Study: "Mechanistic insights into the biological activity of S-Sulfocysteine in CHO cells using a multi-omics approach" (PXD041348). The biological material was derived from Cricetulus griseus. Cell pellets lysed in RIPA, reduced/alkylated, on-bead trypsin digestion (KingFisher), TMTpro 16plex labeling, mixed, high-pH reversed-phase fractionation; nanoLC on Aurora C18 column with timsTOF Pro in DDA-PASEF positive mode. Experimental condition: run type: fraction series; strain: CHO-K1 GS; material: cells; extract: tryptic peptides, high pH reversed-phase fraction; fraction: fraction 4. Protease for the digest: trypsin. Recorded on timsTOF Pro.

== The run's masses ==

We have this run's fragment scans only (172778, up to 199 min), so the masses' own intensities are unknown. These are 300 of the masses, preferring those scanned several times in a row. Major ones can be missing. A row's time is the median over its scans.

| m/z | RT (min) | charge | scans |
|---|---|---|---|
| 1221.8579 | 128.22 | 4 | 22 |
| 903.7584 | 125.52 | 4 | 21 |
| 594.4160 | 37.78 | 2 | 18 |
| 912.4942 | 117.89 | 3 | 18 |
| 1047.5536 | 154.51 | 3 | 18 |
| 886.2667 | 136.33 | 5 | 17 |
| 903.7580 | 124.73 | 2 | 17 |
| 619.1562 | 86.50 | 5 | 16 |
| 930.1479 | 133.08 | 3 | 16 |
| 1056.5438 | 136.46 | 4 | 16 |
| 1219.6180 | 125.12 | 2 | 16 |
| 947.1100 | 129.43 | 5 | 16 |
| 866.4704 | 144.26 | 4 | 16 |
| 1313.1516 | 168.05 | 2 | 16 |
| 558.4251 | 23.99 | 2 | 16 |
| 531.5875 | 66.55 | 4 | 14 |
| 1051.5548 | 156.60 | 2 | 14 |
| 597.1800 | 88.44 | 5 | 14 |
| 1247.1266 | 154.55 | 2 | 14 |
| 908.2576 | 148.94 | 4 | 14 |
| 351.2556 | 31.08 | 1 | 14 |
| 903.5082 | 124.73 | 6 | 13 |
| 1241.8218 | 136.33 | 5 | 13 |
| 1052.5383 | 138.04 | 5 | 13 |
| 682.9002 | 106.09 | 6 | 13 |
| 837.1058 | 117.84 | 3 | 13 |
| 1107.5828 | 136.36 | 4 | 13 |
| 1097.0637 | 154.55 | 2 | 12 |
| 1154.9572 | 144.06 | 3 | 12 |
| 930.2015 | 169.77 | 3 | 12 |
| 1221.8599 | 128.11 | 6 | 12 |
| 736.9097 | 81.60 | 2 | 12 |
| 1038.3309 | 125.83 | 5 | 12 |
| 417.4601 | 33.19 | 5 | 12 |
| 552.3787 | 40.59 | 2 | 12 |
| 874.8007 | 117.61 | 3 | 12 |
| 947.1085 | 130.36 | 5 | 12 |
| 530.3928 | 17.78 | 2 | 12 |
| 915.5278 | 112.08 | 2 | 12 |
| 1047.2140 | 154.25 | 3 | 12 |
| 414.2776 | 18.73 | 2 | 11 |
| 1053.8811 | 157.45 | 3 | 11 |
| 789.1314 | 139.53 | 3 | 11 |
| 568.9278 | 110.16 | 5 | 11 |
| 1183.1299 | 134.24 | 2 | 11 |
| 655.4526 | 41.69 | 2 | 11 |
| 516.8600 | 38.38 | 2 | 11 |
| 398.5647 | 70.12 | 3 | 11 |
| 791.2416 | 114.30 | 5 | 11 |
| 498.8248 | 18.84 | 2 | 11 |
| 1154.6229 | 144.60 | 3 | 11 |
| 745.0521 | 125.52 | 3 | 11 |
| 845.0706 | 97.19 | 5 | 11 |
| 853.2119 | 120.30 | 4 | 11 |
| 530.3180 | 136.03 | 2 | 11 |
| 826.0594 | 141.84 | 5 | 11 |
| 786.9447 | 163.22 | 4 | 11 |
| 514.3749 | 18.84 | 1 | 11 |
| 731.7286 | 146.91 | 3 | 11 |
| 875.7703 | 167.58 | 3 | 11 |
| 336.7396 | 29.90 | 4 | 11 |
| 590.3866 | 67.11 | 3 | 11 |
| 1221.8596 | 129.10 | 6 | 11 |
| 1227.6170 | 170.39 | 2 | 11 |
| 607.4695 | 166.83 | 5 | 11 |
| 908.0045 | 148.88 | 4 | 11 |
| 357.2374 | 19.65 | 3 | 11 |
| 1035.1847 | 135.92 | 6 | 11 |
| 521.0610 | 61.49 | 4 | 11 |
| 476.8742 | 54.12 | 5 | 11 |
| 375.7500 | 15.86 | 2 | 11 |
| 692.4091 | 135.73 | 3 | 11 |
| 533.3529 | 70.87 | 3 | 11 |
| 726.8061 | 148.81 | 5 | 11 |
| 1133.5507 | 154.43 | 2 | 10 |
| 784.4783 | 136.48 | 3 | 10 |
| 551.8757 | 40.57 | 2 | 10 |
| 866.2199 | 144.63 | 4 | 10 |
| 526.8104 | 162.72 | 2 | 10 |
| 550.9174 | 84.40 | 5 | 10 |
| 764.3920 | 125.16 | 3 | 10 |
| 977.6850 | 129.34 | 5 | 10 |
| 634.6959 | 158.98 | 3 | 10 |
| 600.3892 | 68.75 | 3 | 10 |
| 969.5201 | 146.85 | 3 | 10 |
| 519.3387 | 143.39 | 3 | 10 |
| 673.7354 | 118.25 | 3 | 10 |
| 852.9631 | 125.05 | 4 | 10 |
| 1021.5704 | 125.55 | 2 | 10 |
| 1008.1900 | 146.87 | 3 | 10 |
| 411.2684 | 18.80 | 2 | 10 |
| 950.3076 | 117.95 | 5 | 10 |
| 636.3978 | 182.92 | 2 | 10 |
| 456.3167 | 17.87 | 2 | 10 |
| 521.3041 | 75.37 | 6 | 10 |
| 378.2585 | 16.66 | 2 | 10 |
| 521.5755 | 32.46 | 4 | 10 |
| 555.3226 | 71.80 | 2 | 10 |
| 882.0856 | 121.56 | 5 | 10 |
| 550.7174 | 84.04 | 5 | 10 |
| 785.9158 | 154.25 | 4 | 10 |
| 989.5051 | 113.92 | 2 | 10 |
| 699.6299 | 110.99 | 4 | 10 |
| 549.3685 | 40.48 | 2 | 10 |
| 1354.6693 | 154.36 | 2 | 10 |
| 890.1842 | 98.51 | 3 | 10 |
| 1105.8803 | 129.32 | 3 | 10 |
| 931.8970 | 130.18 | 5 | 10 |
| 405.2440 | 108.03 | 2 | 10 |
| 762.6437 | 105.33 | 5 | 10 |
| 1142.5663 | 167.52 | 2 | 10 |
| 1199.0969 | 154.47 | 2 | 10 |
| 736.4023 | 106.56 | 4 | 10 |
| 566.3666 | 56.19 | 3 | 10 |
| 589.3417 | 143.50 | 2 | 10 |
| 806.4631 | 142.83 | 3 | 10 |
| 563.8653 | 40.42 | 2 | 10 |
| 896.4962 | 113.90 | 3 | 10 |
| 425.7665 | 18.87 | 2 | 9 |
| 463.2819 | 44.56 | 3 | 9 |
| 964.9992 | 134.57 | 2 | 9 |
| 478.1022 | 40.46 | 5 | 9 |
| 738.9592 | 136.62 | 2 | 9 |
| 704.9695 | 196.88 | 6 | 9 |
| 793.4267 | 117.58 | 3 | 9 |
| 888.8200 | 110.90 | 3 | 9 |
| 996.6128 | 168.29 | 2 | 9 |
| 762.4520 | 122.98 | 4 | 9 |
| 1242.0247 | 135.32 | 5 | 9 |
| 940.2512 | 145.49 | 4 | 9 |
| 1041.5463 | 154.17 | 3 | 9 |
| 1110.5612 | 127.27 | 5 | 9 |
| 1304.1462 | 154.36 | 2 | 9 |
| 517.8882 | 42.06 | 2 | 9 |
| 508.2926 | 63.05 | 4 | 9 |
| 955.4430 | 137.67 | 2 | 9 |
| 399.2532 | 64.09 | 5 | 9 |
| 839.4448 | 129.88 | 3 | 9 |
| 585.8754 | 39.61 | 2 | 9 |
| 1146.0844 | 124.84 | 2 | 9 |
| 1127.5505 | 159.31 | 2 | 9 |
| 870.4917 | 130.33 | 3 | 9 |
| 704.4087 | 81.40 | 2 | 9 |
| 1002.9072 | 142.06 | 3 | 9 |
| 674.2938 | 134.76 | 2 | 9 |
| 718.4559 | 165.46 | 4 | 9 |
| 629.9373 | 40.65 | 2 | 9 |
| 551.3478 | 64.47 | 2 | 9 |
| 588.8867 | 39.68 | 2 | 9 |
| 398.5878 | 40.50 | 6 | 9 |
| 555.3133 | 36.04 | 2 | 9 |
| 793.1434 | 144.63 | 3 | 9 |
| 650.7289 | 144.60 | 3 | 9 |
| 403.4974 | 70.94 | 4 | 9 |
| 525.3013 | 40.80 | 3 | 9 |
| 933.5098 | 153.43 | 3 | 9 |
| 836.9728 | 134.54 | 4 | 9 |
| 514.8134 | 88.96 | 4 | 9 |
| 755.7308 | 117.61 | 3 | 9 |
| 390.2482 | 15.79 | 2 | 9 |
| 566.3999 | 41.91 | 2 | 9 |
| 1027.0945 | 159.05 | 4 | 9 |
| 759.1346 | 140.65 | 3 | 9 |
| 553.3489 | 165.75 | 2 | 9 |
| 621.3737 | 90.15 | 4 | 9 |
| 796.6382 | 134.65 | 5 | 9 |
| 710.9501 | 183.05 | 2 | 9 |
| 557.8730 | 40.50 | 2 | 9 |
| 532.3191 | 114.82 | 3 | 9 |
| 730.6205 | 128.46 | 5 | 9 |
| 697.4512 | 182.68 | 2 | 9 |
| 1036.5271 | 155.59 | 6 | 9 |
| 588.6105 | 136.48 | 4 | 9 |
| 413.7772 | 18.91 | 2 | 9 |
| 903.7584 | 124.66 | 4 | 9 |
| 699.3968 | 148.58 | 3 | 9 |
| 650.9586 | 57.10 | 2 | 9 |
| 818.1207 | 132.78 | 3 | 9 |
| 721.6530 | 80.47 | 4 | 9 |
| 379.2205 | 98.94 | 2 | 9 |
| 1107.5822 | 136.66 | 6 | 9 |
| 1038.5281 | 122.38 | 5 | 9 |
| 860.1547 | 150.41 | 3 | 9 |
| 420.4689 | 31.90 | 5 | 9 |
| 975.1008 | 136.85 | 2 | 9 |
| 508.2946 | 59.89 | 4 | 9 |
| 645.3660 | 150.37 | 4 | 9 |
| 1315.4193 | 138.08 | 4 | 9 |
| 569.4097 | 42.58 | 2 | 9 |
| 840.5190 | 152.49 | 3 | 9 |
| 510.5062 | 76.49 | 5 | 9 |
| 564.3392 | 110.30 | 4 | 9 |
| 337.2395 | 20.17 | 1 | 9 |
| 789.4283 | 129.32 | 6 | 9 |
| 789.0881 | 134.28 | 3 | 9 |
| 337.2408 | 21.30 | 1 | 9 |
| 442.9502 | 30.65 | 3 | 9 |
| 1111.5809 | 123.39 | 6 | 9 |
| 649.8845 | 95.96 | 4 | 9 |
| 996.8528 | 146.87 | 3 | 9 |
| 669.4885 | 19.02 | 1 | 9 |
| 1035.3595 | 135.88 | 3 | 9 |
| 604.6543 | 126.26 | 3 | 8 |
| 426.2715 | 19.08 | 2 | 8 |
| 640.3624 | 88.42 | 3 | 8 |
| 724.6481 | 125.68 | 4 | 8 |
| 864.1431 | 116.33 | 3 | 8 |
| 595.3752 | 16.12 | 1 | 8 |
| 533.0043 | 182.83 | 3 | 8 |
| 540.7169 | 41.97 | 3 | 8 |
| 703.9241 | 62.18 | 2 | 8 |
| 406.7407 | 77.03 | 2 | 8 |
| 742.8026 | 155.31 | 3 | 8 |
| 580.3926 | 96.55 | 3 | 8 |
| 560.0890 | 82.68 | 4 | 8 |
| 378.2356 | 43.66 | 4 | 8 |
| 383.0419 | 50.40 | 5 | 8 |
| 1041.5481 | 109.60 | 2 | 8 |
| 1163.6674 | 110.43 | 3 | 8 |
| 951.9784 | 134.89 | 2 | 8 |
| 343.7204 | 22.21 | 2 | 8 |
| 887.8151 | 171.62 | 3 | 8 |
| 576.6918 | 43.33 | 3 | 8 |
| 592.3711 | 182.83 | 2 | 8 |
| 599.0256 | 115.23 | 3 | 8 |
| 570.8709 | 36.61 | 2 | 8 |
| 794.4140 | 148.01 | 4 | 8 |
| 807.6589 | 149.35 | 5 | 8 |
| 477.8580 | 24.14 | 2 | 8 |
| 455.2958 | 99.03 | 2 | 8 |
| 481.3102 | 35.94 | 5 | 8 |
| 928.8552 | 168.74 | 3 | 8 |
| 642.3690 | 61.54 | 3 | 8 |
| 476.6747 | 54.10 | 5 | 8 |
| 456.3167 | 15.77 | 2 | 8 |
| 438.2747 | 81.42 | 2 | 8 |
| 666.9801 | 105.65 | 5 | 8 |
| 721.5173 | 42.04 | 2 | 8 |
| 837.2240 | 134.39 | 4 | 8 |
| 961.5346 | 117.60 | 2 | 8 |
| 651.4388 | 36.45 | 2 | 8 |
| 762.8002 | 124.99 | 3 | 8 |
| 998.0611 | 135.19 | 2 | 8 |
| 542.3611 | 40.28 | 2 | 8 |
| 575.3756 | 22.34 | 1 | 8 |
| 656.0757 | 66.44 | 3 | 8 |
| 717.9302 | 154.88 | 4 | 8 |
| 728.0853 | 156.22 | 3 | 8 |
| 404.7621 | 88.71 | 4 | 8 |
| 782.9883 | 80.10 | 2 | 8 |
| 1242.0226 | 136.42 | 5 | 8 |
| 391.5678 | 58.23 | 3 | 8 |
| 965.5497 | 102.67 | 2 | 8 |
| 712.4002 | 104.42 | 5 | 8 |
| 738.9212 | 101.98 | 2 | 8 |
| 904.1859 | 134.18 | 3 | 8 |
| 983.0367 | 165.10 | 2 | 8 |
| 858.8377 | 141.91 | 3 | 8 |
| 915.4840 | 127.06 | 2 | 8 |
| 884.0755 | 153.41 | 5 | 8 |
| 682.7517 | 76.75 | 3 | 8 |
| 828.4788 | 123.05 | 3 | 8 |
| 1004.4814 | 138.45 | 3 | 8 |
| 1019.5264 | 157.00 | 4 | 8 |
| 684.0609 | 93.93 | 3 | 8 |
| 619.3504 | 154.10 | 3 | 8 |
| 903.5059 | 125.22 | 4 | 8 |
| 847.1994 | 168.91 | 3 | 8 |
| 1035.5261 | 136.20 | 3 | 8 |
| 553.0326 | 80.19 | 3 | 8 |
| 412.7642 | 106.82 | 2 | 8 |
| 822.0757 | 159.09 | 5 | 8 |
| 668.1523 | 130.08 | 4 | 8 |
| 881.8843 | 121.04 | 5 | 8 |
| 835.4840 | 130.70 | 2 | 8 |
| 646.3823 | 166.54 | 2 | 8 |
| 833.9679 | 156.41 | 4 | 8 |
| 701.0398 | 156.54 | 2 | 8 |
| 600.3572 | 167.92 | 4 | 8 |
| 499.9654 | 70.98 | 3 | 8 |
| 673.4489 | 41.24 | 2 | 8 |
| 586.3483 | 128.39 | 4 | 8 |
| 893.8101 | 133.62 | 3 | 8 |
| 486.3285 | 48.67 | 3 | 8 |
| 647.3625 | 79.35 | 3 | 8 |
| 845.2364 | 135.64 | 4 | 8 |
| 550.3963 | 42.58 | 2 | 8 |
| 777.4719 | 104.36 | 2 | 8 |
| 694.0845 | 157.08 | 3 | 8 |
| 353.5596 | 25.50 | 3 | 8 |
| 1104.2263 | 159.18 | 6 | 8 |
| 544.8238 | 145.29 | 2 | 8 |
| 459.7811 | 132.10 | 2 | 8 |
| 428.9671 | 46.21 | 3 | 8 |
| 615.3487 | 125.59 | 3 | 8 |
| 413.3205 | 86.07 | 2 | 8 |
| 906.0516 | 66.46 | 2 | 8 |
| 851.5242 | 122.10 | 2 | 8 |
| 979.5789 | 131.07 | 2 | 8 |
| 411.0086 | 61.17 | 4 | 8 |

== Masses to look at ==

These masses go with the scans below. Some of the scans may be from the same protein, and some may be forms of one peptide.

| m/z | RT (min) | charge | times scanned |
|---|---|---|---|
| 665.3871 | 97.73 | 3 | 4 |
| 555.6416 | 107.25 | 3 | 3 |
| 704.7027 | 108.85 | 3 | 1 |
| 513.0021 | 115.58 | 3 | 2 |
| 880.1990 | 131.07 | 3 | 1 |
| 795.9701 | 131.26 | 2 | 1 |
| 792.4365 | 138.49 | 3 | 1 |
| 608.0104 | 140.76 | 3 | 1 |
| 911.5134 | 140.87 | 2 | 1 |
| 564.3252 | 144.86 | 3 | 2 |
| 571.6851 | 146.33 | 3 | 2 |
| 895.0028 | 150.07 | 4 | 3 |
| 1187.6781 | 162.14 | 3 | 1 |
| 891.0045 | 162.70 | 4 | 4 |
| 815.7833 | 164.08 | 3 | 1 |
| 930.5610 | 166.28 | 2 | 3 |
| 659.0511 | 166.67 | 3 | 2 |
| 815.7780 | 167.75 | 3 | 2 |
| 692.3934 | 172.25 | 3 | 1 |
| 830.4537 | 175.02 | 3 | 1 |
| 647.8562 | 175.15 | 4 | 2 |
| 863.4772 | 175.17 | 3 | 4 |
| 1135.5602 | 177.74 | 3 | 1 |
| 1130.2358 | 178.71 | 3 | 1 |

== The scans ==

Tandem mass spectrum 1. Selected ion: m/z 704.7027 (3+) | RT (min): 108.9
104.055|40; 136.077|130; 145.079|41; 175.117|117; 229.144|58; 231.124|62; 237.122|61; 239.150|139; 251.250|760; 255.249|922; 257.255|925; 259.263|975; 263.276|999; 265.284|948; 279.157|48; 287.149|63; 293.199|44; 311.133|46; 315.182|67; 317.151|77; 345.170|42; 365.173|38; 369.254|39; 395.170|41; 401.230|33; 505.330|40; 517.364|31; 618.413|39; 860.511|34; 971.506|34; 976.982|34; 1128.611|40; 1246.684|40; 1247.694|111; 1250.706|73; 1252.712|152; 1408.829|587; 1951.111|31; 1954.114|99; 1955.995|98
Assignments:
175.12: y1
1128.61: y6
104.06: M immonium
Call: (+304.21)-MAGSAFDFENMK(+304.21)R
Confidence: unlikely, 35%
Close rivals: other (likely, 65%)
Source protein: a variant or close relative of Rab GDP dissociation inhibitor (A0A8C2QH65), if the peptide is right

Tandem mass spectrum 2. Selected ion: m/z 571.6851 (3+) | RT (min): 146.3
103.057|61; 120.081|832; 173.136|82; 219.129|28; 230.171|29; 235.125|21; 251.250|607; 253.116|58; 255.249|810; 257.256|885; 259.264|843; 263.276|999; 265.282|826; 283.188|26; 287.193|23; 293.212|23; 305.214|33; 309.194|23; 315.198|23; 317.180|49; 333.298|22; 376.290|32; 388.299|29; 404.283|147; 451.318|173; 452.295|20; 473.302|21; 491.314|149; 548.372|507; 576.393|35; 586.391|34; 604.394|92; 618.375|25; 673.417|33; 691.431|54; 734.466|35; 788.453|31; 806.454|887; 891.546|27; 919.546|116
Assignments:
451.32: y1
548.37: y2
404.28: b1
491.31: b2
604.39: b3
691.43: b4
806.45: b5
919.55: b6
473.30: b2-H2O
586.39: b3-H2O
673.42: b4-H2O
788.45: b5-H2O
376.29: a1
891.55: a6
120.08: F immonium
305.21: whole tag
Call: (+304.21)-VSISDLFVPK(+304.21)
Confidence: confident, 99%
Source protein: Rab GDP dissociation inhibitor (A0A8C2QH65)

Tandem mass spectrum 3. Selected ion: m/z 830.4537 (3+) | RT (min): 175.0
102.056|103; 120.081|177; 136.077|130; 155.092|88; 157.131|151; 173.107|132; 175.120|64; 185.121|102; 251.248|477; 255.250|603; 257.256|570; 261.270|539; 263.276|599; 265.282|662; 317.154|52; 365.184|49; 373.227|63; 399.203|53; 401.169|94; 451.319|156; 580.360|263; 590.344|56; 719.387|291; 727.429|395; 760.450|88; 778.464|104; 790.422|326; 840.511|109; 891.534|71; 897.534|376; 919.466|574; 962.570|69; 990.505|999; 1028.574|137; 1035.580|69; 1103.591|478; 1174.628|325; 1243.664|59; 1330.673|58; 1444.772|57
Assignments:
451.32: y1
580.36: y2
727.43: y3
840.51: y4
897.53: y5
1028.57: y6
590.34: b3
719.39: b4
790.42: b5
919.47: b6
990.51: b7
1103.59: b8
1174.63: b9
1330.67: b11-H2O
102.06: E immonium
120.08: F immonium
Call: (+304.21)-PSTEAEALASSLMGLFEK(+304.21)
Confidence: confident, 99%
Source protein: Rab GDP dissociation inhibitor (A0A8C2QH65)

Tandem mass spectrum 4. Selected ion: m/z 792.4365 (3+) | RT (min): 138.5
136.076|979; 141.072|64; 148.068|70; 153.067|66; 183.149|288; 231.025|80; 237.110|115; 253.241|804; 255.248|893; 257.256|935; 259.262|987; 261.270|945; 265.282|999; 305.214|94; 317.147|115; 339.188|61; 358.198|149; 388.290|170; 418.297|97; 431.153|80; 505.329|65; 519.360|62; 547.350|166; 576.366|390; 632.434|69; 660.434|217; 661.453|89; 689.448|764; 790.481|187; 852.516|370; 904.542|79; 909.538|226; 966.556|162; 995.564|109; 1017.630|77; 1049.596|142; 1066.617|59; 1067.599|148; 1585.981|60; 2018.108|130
Assignments:
358.20: y3
904.54: y5
1017.63: y6
418.30: b1
505.33: b2
576.37: b3
689.45: b4
852.52: b5
909.54: b6
966.56: b7
1067.60: b8
2018.11: b13
1049.60: b8-H2O
661.45: a4
660.43: int LNK(+304.21)
136.08: Y immonium
305.21: whole tag
Call: (+304.21)-LSAIYGGTC(+57.02)MLNK(+304.21)PIE
Confidence: confident, 99%
Source protein: Rab GDP dissociation inhibitor (A0A8C2QH65)

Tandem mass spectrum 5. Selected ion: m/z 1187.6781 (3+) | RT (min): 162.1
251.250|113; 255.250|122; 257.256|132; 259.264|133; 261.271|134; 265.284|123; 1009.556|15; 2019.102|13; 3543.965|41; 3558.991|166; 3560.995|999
Assignments:
1009.56: b13^2
3561.00: p
Call: (+304.21)-LSAIYGGTC(+57.02)MLNK(+304.21)PIEEIIVQNGK(+304.21)
Confidence: possible, 60%
Close rivals: other (possible, 40%)
Source protein: Rab GDP dissociation inhibitor (A0A8C2QH65), if the peptide is right

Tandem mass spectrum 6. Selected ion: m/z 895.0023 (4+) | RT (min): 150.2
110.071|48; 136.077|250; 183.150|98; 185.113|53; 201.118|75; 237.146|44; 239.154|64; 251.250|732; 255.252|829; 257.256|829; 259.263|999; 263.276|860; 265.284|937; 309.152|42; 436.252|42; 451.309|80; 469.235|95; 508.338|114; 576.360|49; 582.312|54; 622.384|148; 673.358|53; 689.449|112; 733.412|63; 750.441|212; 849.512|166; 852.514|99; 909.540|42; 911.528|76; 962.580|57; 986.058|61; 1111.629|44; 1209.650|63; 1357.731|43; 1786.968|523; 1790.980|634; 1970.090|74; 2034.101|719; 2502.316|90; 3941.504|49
Relative to scan 4, this peptide measures about 1201.69 Da heavier. The peaks in common include that scan's b3, b4, b5 and b6.
Assignments:
508.34: y2
622.38: y3
750.44: y4
849.51: y5
962.58: y6
576.36: b3
689.45: b4
852.51: b5
909.54: b6
2034.10: b13
2502.32: b17
733.41: y4-NH3
1970.09: b13-CH4SO
582.31: int PIEEI
136.08: Y immonium
Call: (+304.21)-LSAIYGGTC(+57.02)M(+15.99)LNK(+304.21)PIEEIIVQNGK(+304.21)
Confidence: probable, 90%
Source protein: Rab GDP dissociation inhibitor (A0A8C2QH65)

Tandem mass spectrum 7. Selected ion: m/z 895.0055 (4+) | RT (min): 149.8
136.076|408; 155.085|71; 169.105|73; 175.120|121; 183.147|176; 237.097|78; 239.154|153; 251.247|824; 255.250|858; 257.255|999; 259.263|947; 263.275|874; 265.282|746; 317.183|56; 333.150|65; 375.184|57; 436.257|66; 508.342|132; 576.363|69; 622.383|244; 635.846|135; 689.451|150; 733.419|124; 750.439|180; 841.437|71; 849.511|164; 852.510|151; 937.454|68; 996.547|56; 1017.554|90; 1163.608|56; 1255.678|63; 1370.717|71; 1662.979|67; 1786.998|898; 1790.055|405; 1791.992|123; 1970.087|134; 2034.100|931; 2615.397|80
Same precursor as scan 6 and at about the same time. Shared peaks include that scan's b3, b4, b5, b13, y2, y3, y4 and y5.
Assignments:
508.34: y2
622.38: y3
750.44: y4
849.51: y5
576.36: b3
689.45: b4
852.51: b5
2034.10: b13
1017.55: b13^2
2615.40: b18
733.42: y4-NH3
1970.09: b13-CH4SO
136.08: Y immonium
Call: (+304.21)-LSAIYGGTC(+57.02)M(+15.99)LNK(+304.21)PIEEIIVQNGK(+304.21)
Confidence: probable, 90%
Source protein: Rab GDP dissociation inhibitor (A0A8C2QH65)

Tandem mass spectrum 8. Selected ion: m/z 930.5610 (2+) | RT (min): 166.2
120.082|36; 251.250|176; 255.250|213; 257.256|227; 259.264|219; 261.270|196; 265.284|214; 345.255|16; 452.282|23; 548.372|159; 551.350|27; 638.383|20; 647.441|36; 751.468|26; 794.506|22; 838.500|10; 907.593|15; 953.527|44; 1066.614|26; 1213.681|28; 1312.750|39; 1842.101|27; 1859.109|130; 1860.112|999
Compared with scan 2, the neutral mass is about 147.07 Da heavier. Recurring here: scan 2's y2. Moved by the same mass: that scan's b1 to 551.35 (b2 here), b2 to 638.38 (b3 here), b3 to 751.47 (b4 here), b4 to 838.50 (b5 here), b5 to 953.53 (b6 here).
Assignments:
548.37: y2
647.44: y3
794.51: y4
907.59: y5
452.28: b1
551.35: b2
638.38: b3
751.47: b4
838.50: b5
953.53: b6
1066.61: b7
1213.68: b8
1312.75: b9
1860.11: p
120.08: F immonium
Call: (+304.21)-FVSISDLFVPK(+304.21)
Confidence: confident, 99%
Source protein: Rab GDP dissociation inhibitor (A0A8C2QH65)

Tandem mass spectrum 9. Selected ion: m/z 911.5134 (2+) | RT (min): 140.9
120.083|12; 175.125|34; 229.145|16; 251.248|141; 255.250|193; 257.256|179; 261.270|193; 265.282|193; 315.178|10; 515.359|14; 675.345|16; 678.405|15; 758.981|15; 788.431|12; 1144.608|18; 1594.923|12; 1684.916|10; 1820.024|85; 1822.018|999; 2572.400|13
Assignments:
675.35: y6
788.43: y7
1144.61: y11
515.36: b2
678.41: b3
120.08: F immonium
Call: (+304.21)-PLYGLGELPQGFAR
Confidence: probable, 90%
Source protein: Rab GDP dissociation inhibitor (A0A8C2QH65)

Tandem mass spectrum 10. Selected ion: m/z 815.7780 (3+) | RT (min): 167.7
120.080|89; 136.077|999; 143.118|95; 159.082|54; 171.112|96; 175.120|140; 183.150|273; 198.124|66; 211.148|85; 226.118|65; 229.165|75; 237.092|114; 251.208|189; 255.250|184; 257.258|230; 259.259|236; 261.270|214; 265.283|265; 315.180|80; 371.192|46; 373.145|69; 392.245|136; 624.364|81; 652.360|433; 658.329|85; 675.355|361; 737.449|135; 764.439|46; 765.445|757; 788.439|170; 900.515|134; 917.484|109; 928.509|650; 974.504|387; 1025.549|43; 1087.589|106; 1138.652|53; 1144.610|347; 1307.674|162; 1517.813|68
Relative to scan 9, the neutral mass is about 623.30 Da heavier. The peaks in common include that scan's y6, y7 and y11. Moved by the same mass: that scan's b2 to 1138.65 (b7 here).
Assignments:
175.12: y1
675.36: y6
788.44: y7
917.48: y8
974.50: y9
1087.59: y10
1144.61: y11
1307.67: y12
1517.81: y14
392.25: b1
652.36: b3
765.45: b4
928.51: b5
1025.55: b6
1138.65: b7
658.33: y6-NH3
624.36: a3
737.45: a4
900.52: a5
143.12: int GL-CO
171.11: int GL
198.12: int PQ-CO
226.12: int PQ
120.08: F immonium
136.08: Y immonium
Call: (+304.21)-SPYLYPLYGLGELPQGFAR
Confidence: confident, 99%
Source protein: Rab GDP dissociation inhibitor (A0A8C2QH65)

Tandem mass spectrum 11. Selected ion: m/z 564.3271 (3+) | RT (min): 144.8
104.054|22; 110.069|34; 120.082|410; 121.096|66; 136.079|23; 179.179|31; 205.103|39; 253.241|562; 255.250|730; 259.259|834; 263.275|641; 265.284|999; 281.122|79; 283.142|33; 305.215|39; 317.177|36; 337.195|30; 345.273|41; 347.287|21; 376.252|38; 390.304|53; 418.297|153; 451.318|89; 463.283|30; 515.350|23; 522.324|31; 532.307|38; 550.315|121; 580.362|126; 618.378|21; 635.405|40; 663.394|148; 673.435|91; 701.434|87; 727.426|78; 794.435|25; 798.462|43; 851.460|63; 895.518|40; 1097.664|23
Against scan 3, the neutral mass is about 798.38 Da lighter. Recurring here: that scan's y1, y2 and y3. Shifted by that mass: scan 3's b9 to 376.25 (b1 here).
Assignments:
451.32: y1
580.36: y2
727.43: y3
376.25: b1
463.28: b2
550.32: b3
663.39: b4
794.44: b5
851.46: b6
532.31: b3-H2O
522.32: a3
635.41: a4
104.05: M immonium
120.08: F immonium
305.22: whole tag
Call: (+304.21)-ASSLMGLFEK(+304.21)
Confidence: confident, 99%
Source protein: Rab GDP dissociation inhibitor (A0A8C2QH65)

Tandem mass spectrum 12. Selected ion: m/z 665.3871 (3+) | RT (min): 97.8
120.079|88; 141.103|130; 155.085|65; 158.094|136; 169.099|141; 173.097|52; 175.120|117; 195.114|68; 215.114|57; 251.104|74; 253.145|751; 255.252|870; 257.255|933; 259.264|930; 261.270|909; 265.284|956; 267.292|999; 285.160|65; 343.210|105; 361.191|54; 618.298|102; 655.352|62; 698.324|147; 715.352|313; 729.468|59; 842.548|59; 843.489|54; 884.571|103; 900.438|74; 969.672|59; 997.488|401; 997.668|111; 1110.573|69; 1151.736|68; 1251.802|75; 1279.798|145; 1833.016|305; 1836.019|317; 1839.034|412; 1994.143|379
Assignments:
175.12: y1
618.30: y6
715.35: y7
900.44: y9
997.49: y10
1110.57: y11
884.57: b2
997.67: b3
1151.74: b5
1279.80: b6
158.09: y1-NH3
215.11: y2-NH3
698.32: y7-NH3
969.67: a3
1251.80: a6
1994.14: p
120.08: F immonium
Call: (+304.21)-FK(+304.21)LPGQPPASMGR
Confidence: confident, 99%
Source protein: Rab GDP dissociation inhibitor (A0A8C2QH65)

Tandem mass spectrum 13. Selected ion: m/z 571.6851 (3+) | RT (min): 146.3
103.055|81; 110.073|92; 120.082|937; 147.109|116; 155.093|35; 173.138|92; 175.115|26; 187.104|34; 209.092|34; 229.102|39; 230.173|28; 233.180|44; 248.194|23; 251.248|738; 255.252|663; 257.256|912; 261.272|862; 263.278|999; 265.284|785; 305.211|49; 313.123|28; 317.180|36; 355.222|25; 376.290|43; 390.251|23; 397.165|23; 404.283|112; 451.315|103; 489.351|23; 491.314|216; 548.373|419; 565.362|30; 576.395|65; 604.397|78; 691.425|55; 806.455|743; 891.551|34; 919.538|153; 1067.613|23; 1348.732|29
The same precursor as scan 2 and at about the same time. Shared peaks include that scan's b1, b2, b3, b4, b5, b6, y1 and y2.
Assignments:
451.32: y1
548.37: y2
404.28: b1
491.31: b2
604.40: b3
691.43: b4
806.46: b5
919.54: b6
376.29: a1
576.40: a3
120.08: F immonium
305.21: whole tag
Call: (+304.21)-VSISDLFVPK(+304.21)
Confidence: confident, 99%
Source protein: Rab GDP dissociation inhibitor (A0A8C2QH65)

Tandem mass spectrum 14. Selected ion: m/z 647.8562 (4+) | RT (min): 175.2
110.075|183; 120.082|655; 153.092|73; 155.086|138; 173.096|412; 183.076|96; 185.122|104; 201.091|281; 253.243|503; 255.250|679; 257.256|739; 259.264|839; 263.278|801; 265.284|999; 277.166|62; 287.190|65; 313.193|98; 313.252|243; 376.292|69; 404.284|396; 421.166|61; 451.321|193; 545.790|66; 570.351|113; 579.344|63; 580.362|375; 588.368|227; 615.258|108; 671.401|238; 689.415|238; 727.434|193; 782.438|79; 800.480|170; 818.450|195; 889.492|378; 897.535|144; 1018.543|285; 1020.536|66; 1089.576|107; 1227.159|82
Compared with scan 3, the neutral mass is about 99.06 Da heavier. Recurring here: scan 3's y1, y2, y3 and y5. Shifted by that mass: scan 3's b3 to 689.42 (b4 here), b4 to 818.45 (b5 here), b5 to 889.49 (b6 here), b6 to 1018.54 (b7 here), b7 to 1089.58 (b8 here).
Assignments:
451.32: y1
580.36: y2
727.43: y3
897.54: y5
404.28: b1
588.37: b3
689.42: b4
818.45: b5
889.49: b6
1018.54: b7
1089.58: b8
570.35: b3-H2O
671.40: b4-H2O
376.29: a1
615.26: int PSTEAE
120.08: F immonium
Call: (+304.21)-VPSTEAEALASSLMGLFEK(+304.21)
Confidence: confident, 99%
Source protein: Rab GDP dissociation inhibitor (A0A8C2QH65)

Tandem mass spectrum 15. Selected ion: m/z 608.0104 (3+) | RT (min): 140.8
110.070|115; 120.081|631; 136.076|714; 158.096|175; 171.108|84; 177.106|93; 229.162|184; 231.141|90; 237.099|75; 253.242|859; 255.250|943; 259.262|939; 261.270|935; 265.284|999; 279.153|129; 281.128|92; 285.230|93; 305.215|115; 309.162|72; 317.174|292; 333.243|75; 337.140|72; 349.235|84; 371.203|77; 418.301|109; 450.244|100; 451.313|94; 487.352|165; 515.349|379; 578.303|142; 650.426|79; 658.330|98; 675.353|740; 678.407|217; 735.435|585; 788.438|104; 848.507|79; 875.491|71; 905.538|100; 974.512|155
Same neutral mass as scan 9, at another charge and at about the same time. The peaks in common include that scan's b2, b3, y6 and y7.
Assignments:
450.24: y4
578.30: y5
675.35: y6
788.44: y7
974.51: y9
515.35: b2
678.41: b3
735.44: b4
848.51: b5
905.54: b6
658.33: y6-NH3
487.35: a2
120.08: F immonium
136.08: Y immonium
305.22: whole tag
Call: (+304.21)-PLYGLGELPQGFAR
Confidence: confident, 99%
Source protein: Rab GDP dissociation inhibitor (A0A8C2QH65)

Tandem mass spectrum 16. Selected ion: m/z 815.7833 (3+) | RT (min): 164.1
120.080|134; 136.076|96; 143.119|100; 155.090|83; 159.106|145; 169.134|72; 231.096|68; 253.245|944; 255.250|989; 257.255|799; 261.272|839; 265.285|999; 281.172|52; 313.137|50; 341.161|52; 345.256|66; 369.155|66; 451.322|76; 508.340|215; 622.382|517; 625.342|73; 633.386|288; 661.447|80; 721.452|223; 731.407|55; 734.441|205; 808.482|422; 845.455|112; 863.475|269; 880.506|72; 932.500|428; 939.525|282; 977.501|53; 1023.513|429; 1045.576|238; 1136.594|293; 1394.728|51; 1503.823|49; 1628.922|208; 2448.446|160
Assignments:
451.32: y1
508.34: y2
622.38: y3
721.45: y4
808.48: y5
939.53: y6
633.39: b4
734.44: b5
863.48: b6
1023.51: b7
1136.59: b8
845.46: b6-H2O
Call: (+304.21)-GTGLTEC(+57.02)ILSGIMSVNGK(+304.21)
Confidence: confident, 99%
Source protein: Rab GDP dissociation inhibitor (A0A8C2QH65)

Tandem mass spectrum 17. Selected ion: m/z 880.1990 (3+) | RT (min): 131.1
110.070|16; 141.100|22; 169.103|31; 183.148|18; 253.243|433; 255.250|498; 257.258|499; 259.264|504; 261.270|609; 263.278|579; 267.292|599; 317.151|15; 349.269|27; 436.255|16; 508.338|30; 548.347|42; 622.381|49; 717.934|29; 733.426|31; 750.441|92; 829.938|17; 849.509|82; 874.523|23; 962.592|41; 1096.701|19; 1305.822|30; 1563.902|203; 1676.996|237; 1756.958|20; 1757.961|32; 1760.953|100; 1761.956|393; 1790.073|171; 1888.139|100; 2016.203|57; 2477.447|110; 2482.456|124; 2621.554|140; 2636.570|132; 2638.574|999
Against scan 6, the neutral mass is about 938.40 Da lighter. Recurring here: that scan's y2, y3, y4, y5 and y6. Moved by the same mass: that scan's b17 to 1563.90 (b8 here).
Assignments:
508.34: y2
622.38: y3
750.44: y4
849.51: y5
962.59: y6
436.26: b1
548.35: b4^2
1305.82: b6
717.93: b7^2
1563.90: b8
1677.00: b9
1790.07: b10
874.52: p-NH3^3
2638.57: p
Call: (+304.21)-MLNK(+304.21)PIEEIIVQNGK(+304.21)
Confidence: probable, 90%
Source protein: Rab GDP dissociation inhibitor (A0A8C2QH65)

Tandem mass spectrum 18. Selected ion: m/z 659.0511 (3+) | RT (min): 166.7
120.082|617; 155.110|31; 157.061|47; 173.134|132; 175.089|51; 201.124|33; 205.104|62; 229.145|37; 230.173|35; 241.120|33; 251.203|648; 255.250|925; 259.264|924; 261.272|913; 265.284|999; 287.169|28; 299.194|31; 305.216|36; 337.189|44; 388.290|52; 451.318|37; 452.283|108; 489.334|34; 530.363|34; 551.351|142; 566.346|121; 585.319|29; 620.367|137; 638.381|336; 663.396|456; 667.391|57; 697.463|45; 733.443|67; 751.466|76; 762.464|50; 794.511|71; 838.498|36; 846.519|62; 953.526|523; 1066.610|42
Compared with scan 8, the neutral mass is about 115.02 Da heavier. Recurring here: that scan's b1, b2, b3, b4, b5, b6 and b7. Shifted by that mass: scan 8's y2 to 663.40 (y3 here), y3 to 762.46 (y4 here).
Assignments:
566.35: y2
663.40: y3
762.46: y4
452.28: b1
551.35: b2
638.38: b3
751.47: b4
838.50: b5
953.53: b6
1066.61: b7
620.37: b3-H2O
120.08: F immonium
305.22: whole tag
Call: (+304.21)-FVSISDLFVPK(+304.21)D
Confidence: confident, 99%
Source protein: Rab GDP dissociation inhibitor (A0A8C2QH65)

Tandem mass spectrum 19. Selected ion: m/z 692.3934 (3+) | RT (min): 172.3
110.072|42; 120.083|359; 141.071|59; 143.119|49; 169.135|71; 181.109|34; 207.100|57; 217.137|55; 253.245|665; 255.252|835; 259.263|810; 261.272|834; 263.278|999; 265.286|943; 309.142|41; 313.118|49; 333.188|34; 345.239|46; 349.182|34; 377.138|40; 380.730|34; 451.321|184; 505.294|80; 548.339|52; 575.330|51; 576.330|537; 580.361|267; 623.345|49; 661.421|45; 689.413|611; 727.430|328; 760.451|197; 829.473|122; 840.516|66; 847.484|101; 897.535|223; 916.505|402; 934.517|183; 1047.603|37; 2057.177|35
Compared with scan 11, the neutral mass is about 384.20 Da heavier. Recurring here: scan 11's y1, y2 and y3. Shifted by that mass: that scan's b1 to 760.45 (b5 here), b2 to 847.48 (b6 here), b3 to 934.52 (b7 here), b4 to 1047.60 (b8 here).
Assignments:
451.32: y1
580.36: y2
727.43: y3
840.52: y4
897.54: y5
505.29: b2
576.33: b3
689.41: b4
760.45: b5
847.48: b6
934.52: b7
1047.60: b8
829.47: b6-H2O
916.51: b7-H2O
548.34: a3
661.42: a4
120.08: F immonium
Call: (+304.21)-AEALASSLMGLFEK(+304.21)
Confidence: confident, 99%
Source protein: Rab GDP dissociation inhibitor (A0A8C2QH65)

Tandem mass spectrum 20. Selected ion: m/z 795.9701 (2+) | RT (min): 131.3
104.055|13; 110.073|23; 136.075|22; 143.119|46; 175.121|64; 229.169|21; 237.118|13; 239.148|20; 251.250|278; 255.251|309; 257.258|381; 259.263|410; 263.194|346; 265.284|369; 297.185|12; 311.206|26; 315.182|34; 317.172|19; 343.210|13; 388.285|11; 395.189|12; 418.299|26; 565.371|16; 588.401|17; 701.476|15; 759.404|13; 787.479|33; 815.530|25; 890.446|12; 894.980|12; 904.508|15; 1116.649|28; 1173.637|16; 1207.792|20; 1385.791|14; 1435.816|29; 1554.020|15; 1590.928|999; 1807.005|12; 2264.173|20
Assignments:
175.12: y1
759.40: y8
890.45: y9
1173.64: y12
418.30: b1
588.40: b3
701.48: b4
1590.93: p
104.06: M immonium
Call: (+304.21)-LGLLMGTGAQGLR
Confidence: probable, 90%
Source protein: Anaphase-promoting complex subunit 2 (Anapc2, A0A9J7G9Y7)

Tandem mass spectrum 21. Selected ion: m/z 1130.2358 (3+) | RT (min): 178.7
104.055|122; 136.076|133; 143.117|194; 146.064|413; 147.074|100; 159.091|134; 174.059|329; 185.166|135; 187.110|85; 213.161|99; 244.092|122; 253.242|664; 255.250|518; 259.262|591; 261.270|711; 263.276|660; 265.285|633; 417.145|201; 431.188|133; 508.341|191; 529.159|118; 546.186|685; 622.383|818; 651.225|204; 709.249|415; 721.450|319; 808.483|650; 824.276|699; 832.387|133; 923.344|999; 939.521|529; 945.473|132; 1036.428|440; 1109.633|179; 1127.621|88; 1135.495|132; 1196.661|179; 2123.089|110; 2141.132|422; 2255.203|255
Relative to scan 16, this peptide measures about 943.36 Da heavier. Shared peaks include that scan's y2, y3, y4, y5 and y6.
Assignments:
508.34: y2
622.38: y3
721.45: y4
808.48: y5
939.52: y6
1109.63: y8
1196.66: y9
2141.13: y18
174.06: b1
417.15: b3
546.19: b4
709.25: b5
824.28: b6
923.34: b7
1036.43: b8
1135.50: b9
529.16: b4-NH3
146.06: a1
185.17: int VI-CO
213.16: int VI
244.09: int NE
104.06: M immonium
136.08: Y immonium
Call: (+42.01)-MNEEYDVIVLGTGLTEC(+57.02)ILSGIMSVNGK(+304.21)
Confidence: confident, 99%
Source protein: Rab GDP dissociation inhibitor (A0A8C2QH65)

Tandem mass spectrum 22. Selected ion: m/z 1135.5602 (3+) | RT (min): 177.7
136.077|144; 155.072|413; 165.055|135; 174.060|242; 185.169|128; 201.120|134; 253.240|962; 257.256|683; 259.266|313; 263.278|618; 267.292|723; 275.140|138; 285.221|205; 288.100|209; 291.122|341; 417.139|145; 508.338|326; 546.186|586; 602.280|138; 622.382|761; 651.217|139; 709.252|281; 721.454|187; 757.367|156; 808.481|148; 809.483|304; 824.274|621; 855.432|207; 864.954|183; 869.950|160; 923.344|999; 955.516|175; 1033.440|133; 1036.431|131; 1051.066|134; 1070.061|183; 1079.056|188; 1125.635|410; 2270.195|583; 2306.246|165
Against scan 21, the neutral mass is about 15.97 Da heavier. Recurring here: that scan's b5, b6, b7, b8, y2, y3, y4 and y5. Shifted by that mass: scan 21's y6 to 955.52.
Assignments:
508.34: y2
622.38: y3
721.45: y4
808.48: y5
955.52: y6
1125.64: y8
1079.06: y18^2
2270.20: y19
174.06: b1
288.10: b2
417.14: b3
546.19: b4
709.25: b5
824.27: b6
923.34: b7
1036.43: b8
855.43: y13-H2O^2
1070.06: y18-H2O^2
136.08: Y immonium
Call: (+42.01)-MNEEYDVIVLGTGLTEC(+57.02)ILSGIM(+15.99)SVNGK(+304.21)
Confidence: probable, 90%
Source protein: Rab GDP dissociation inhibitor (A0A8C2QH65)

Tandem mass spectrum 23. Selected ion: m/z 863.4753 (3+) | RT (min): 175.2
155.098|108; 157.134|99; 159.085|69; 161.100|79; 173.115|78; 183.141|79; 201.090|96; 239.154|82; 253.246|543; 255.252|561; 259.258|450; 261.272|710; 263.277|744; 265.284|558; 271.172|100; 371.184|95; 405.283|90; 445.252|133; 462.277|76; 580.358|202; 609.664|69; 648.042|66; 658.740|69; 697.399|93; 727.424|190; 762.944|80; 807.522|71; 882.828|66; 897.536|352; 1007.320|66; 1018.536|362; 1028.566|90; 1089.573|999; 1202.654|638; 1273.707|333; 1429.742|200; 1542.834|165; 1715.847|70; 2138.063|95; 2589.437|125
The same neutral mass as scan 14, at another charge and at about the same time. The peaks in common include scan 14's b7, b8, y2, y3 and y5.
Assignments:
580.36: y2
727.42: y3
897.54: y5
1028.57: y6
1018.54: b7
1089.57: b8
1202.65: b9
1273.71: b10
2138.06: b18
1429.74: b12-H2O
1542.83: b13-H2O
Call: (+304.21)-VPSTEAEALASSLMGLFEK(+304.21)
Confidence: confident, 99%
Source protein: Rab GDP dissociation inhibitor (A0A8C2QH65)

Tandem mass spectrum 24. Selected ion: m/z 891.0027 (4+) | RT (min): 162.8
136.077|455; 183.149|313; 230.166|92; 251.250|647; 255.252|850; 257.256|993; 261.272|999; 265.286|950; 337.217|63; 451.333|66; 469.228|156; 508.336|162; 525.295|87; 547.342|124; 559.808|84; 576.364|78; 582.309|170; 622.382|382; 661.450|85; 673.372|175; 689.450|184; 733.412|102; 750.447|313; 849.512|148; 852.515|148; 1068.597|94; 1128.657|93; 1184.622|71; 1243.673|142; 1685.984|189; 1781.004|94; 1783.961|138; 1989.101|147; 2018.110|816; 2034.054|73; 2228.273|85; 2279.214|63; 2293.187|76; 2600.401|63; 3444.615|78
Compared with scan 6, the neutral mass is about 16.00 Da lighter. The peaks in common include scan 6's b3, b4, b5, y2, y3, y4 and y5. Shifted by that mass: that scan's b13 to 2018.11.
Assignments:
508.34: y2
622.38: y3
750.45: y4
849.51: y5
576.36: b3
689.45: b4
852.52: b5
2018.11: b13
2228.27: b15
1243.67: b17^2
733.41: y4-NH3
1781.00: p^2
469.23: int PIEE
136.08: Y immonium
Call: (+304.21)-LSAIYGGTC(+57.02)MLNK(+304.21)PIEEIIVQNGK(+304.21)
Confidence: probable, 90%
Source protein: Rab GDP dissociation inhibitor (A0A8C2QH65)

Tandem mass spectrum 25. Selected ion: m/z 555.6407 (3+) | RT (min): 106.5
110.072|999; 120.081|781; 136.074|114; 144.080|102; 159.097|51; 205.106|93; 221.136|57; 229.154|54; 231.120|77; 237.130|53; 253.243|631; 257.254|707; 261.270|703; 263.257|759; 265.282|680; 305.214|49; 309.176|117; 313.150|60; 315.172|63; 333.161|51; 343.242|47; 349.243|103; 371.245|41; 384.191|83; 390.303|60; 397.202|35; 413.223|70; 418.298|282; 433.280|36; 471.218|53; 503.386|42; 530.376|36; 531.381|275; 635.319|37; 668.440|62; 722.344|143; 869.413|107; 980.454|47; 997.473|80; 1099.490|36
Assignments:
635.32: y5
722.34: y6
869.41: y7
997.47: y8
333.16: y8^3
418.30: b1
531.38: b2
668.44: b3
384.19: y3-NH3
471.22: y4-NH3
980.45: y8-NH3
390.30: a1
503.39: a2
110.07: H immonium
120.08: F immonium
305.21: whole tag
Call: (+304.21)-LLHQFSFSPER
Confidence: confident, 99%
Source protein: Anaphase-promoting complex subunit 2 (Anapc2, A0A9J7G9Y7)

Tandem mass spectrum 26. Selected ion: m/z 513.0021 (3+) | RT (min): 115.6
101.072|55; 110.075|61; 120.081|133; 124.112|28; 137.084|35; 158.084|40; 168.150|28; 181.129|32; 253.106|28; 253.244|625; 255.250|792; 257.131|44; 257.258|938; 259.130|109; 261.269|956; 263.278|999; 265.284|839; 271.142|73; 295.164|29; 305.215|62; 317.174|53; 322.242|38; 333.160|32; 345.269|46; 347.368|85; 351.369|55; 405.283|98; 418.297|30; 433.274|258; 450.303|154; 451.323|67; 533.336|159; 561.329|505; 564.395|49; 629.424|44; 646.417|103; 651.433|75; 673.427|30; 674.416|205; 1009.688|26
Assignments:
451.32: y1
564.40: y2
651.43: y3
433.27: b1
561.33: b2
674.42: b3
405.28: a1
533.34: a2
646.42: a3
101.07: Q immonium
305.22: whole tag
Call: (+304.21)-QQLLVSLK(+304.21)
Confidence: confident, 99%
Source protein: Anaphase-promoting complex subunit 2 (Anapc2, A0A9J7G9Y7)

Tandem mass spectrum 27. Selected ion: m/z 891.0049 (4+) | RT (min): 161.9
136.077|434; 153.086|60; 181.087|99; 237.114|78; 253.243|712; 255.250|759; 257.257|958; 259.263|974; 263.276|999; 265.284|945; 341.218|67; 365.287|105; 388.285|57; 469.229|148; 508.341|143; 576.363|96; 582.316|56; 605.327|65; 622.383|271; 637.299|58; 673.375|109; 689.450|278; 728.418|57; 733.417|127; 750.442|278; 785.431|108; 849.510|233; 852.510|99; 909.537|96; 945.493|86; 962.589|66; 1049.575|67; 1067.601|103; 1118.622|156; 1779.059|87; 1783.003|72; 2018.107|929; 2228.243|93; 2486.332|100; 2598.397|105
The same precursor as scan 24. The peaks in common include scan 24's b4, b5, b13, b15, y2, y3, y4 and y5.
Assignments:
508.34: y2
622.38: y3
750.44: y4
849.51: y5
962.59: y6
576.36: b3
689.45: b4
852.51: b5
909.54: b6
1067.60: b8
2018.11: b13
2228.24: b15
2486.33: b17
733.42: y4-NH3
341.22: int IVQ
469.23: int PIEE
582.32: int PIEEI
136.08: Y immonium
Call: (+304.21)-LSAIYGGTC(+57.02)MLNK(+304.21)PIEEIIVQNGK(+304.21)
Confidence: confident, 99%
Source protein: Rab GDP dissociation inhibitor (A0A8C2QH65)

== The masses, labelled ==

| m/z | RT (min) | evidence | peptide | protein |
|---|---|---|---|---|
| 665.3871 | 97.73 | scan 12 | (+304.21)-FK(+304.21)LPGQPPASMGR | Rab GDP dissociation inhibitor (A0A8C2QH65) |
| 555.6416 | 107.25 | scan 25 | (+304.21)-LLHQFSFSPER | Anapc2 |
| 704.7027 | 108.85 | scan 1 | (+304.21)-MAGSAFDFENMK(+304.21)R (only a guess) | a variant or close relative of Rab GDP dissociation inhibitor (A0A8C2QH65), if the peptide is right |
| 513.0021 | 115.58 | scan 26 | (+304.21)-QQLLVSLK(+304.21) | Anapc2 |
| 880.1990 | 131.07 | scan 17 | (+304.21)-MLNK(+304.21)PIEEIIVQNGK(+304.21) | Rab GDP dissociation inhibitor (A0A8C2QH65) |
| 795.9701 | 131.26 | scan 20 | (+304.21)-LGLLMGTGAQGLR | Anapc2 |
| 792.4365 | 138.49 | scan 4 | (+304.21)-LSAIYGGTC(+57.02)MLNK(+304.21)PIE | Rab GDP dissociation inhibitor (A0A8C2QH65) |
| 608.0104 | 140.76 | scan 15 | (+304.21)-PLYGLGELPQGFAR | Rab GDP dissociation inhibitor (A0A8C2QH65) |
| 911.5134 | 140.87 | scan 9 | (+304.21)-PLYGLGELPQGFAR | Rab GDP dissociation inhibitor (A0A8C2QH65) |
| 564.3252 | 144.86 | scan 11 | (+304.21)-ASSLMGLFEK(+304.21) | Rab GDP dissociation inhibitor (A0A8C2QH65) |
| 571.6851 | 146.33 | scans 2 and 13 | (+304.21)-VSISDLFVPK(+304.21) | Rab GDP dissociation inhibitor (A0A8C2QH65) |
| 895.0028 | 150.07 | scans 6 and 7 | (+304.21)-LSAIYGGTC(+57.02)M(+15.99)LNK(+304.21)PIEEIIVQNGK(+304.21) | Rab GDP dissociation inhibitor (A0A8C2QH65) |
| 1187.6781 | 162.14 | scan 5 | (+304.21)-LSAIYGGTC(+57.02)MLNK(+304.21)PIEEIIVQNGK(+304.21) (uncertain) | Rab GDP dissociation inhibitor (A0A8C2QH65), if the peptide is right |
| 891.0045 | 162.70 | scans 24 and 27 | (+304.21)-LSAIYGGTC(+57.02)MLNK(+304.21)PIEEIIVQNGK(+304.21) | Rab GDP dissociation inhibitor (A0A8C2QH65) |
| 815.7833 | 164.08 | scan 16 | (+304.21)-GTGLTEC(+57.02)ILSGIMSVNGK(+304.21) | Rab GDP dissociation inhibitor (A0A8C2QH65) |
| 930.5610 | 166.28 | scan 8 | (+304.21)-FVSISDLFVPK(+304.21) | Rab GDP dissociation inhibitor (A0A8C2QH65) |
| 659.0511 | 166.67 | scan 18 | (+304.21)-FVSISDLFVPK(+304.21)D | Rab GDP dissociation inhibitor (A0A8C2QH65) |
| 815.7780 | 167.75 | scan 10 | (+304.21)-SPYLYPLYGLGELPQGFAR | Rab GDP dissociation inhibitor (A0A8C2QH65) |
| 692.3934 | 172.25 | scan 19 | (+304.21)-AEALASSLMGLFEK(+304.21) | Rab GDP dissociation inhibitor (A0A8C2QH65) |
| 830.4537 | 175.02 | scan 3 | (+304.21)-PSTEAEALASSLMGLFEK(+304.21) | Rab GDP dissociation inhibitor (A0A8C2QH65) |
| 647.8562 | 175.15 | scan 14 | (+304.21)-VPSTEAEALASSLMGLFEK(+304.21) | Rab GDP dissociation inhibitor (A0A8C2QH65) |
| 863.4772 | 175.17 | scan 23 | (+304.21)-VPSTEAEALASSLMGLFEK(+304.21) | Rab GDP dissociation inhibitor (A0A8C2QH65) |
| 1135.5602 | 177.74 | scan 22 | (+42.01)-MNEEYDVIVLGTGLTEC(+57.02)ILSGIM(+15.99)SVNGK(+304.21) | Rab GDP dissociation inhibitor (A0A8C2QH65) |
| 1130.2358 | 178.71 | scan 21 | (+42.01)-MNEEYDVIVLGTGLTEC(+57.02)ILSGIMSVNGK(+304.21) | Rab GDP dissociation inhibitor (A0A8C2QH65) |

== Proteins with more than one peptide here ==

- Scans 2, 3, 4, 6, 7, 8, 9, 10, 11, 12, 13, 14, 15, 16, 17, 18, 19, 21, 22, 23, 24 and 27: 15 peptides of Rab GDP dissociation inhibitor (A0A8C2QH65). These scans cover residues 1-28, 56-68, 119-137, 222-264 and 380-391 of its 445 residues. Scans 1 and 5 may belong here too.
- Scans 20, 25 and 26: 3 peptides of Anaphase-promoting complex subunit 2 (Anapc2, A0A9J7G9Y7). These scans cover residues 156-168, 390-397 and 545-555 of its 840 residues.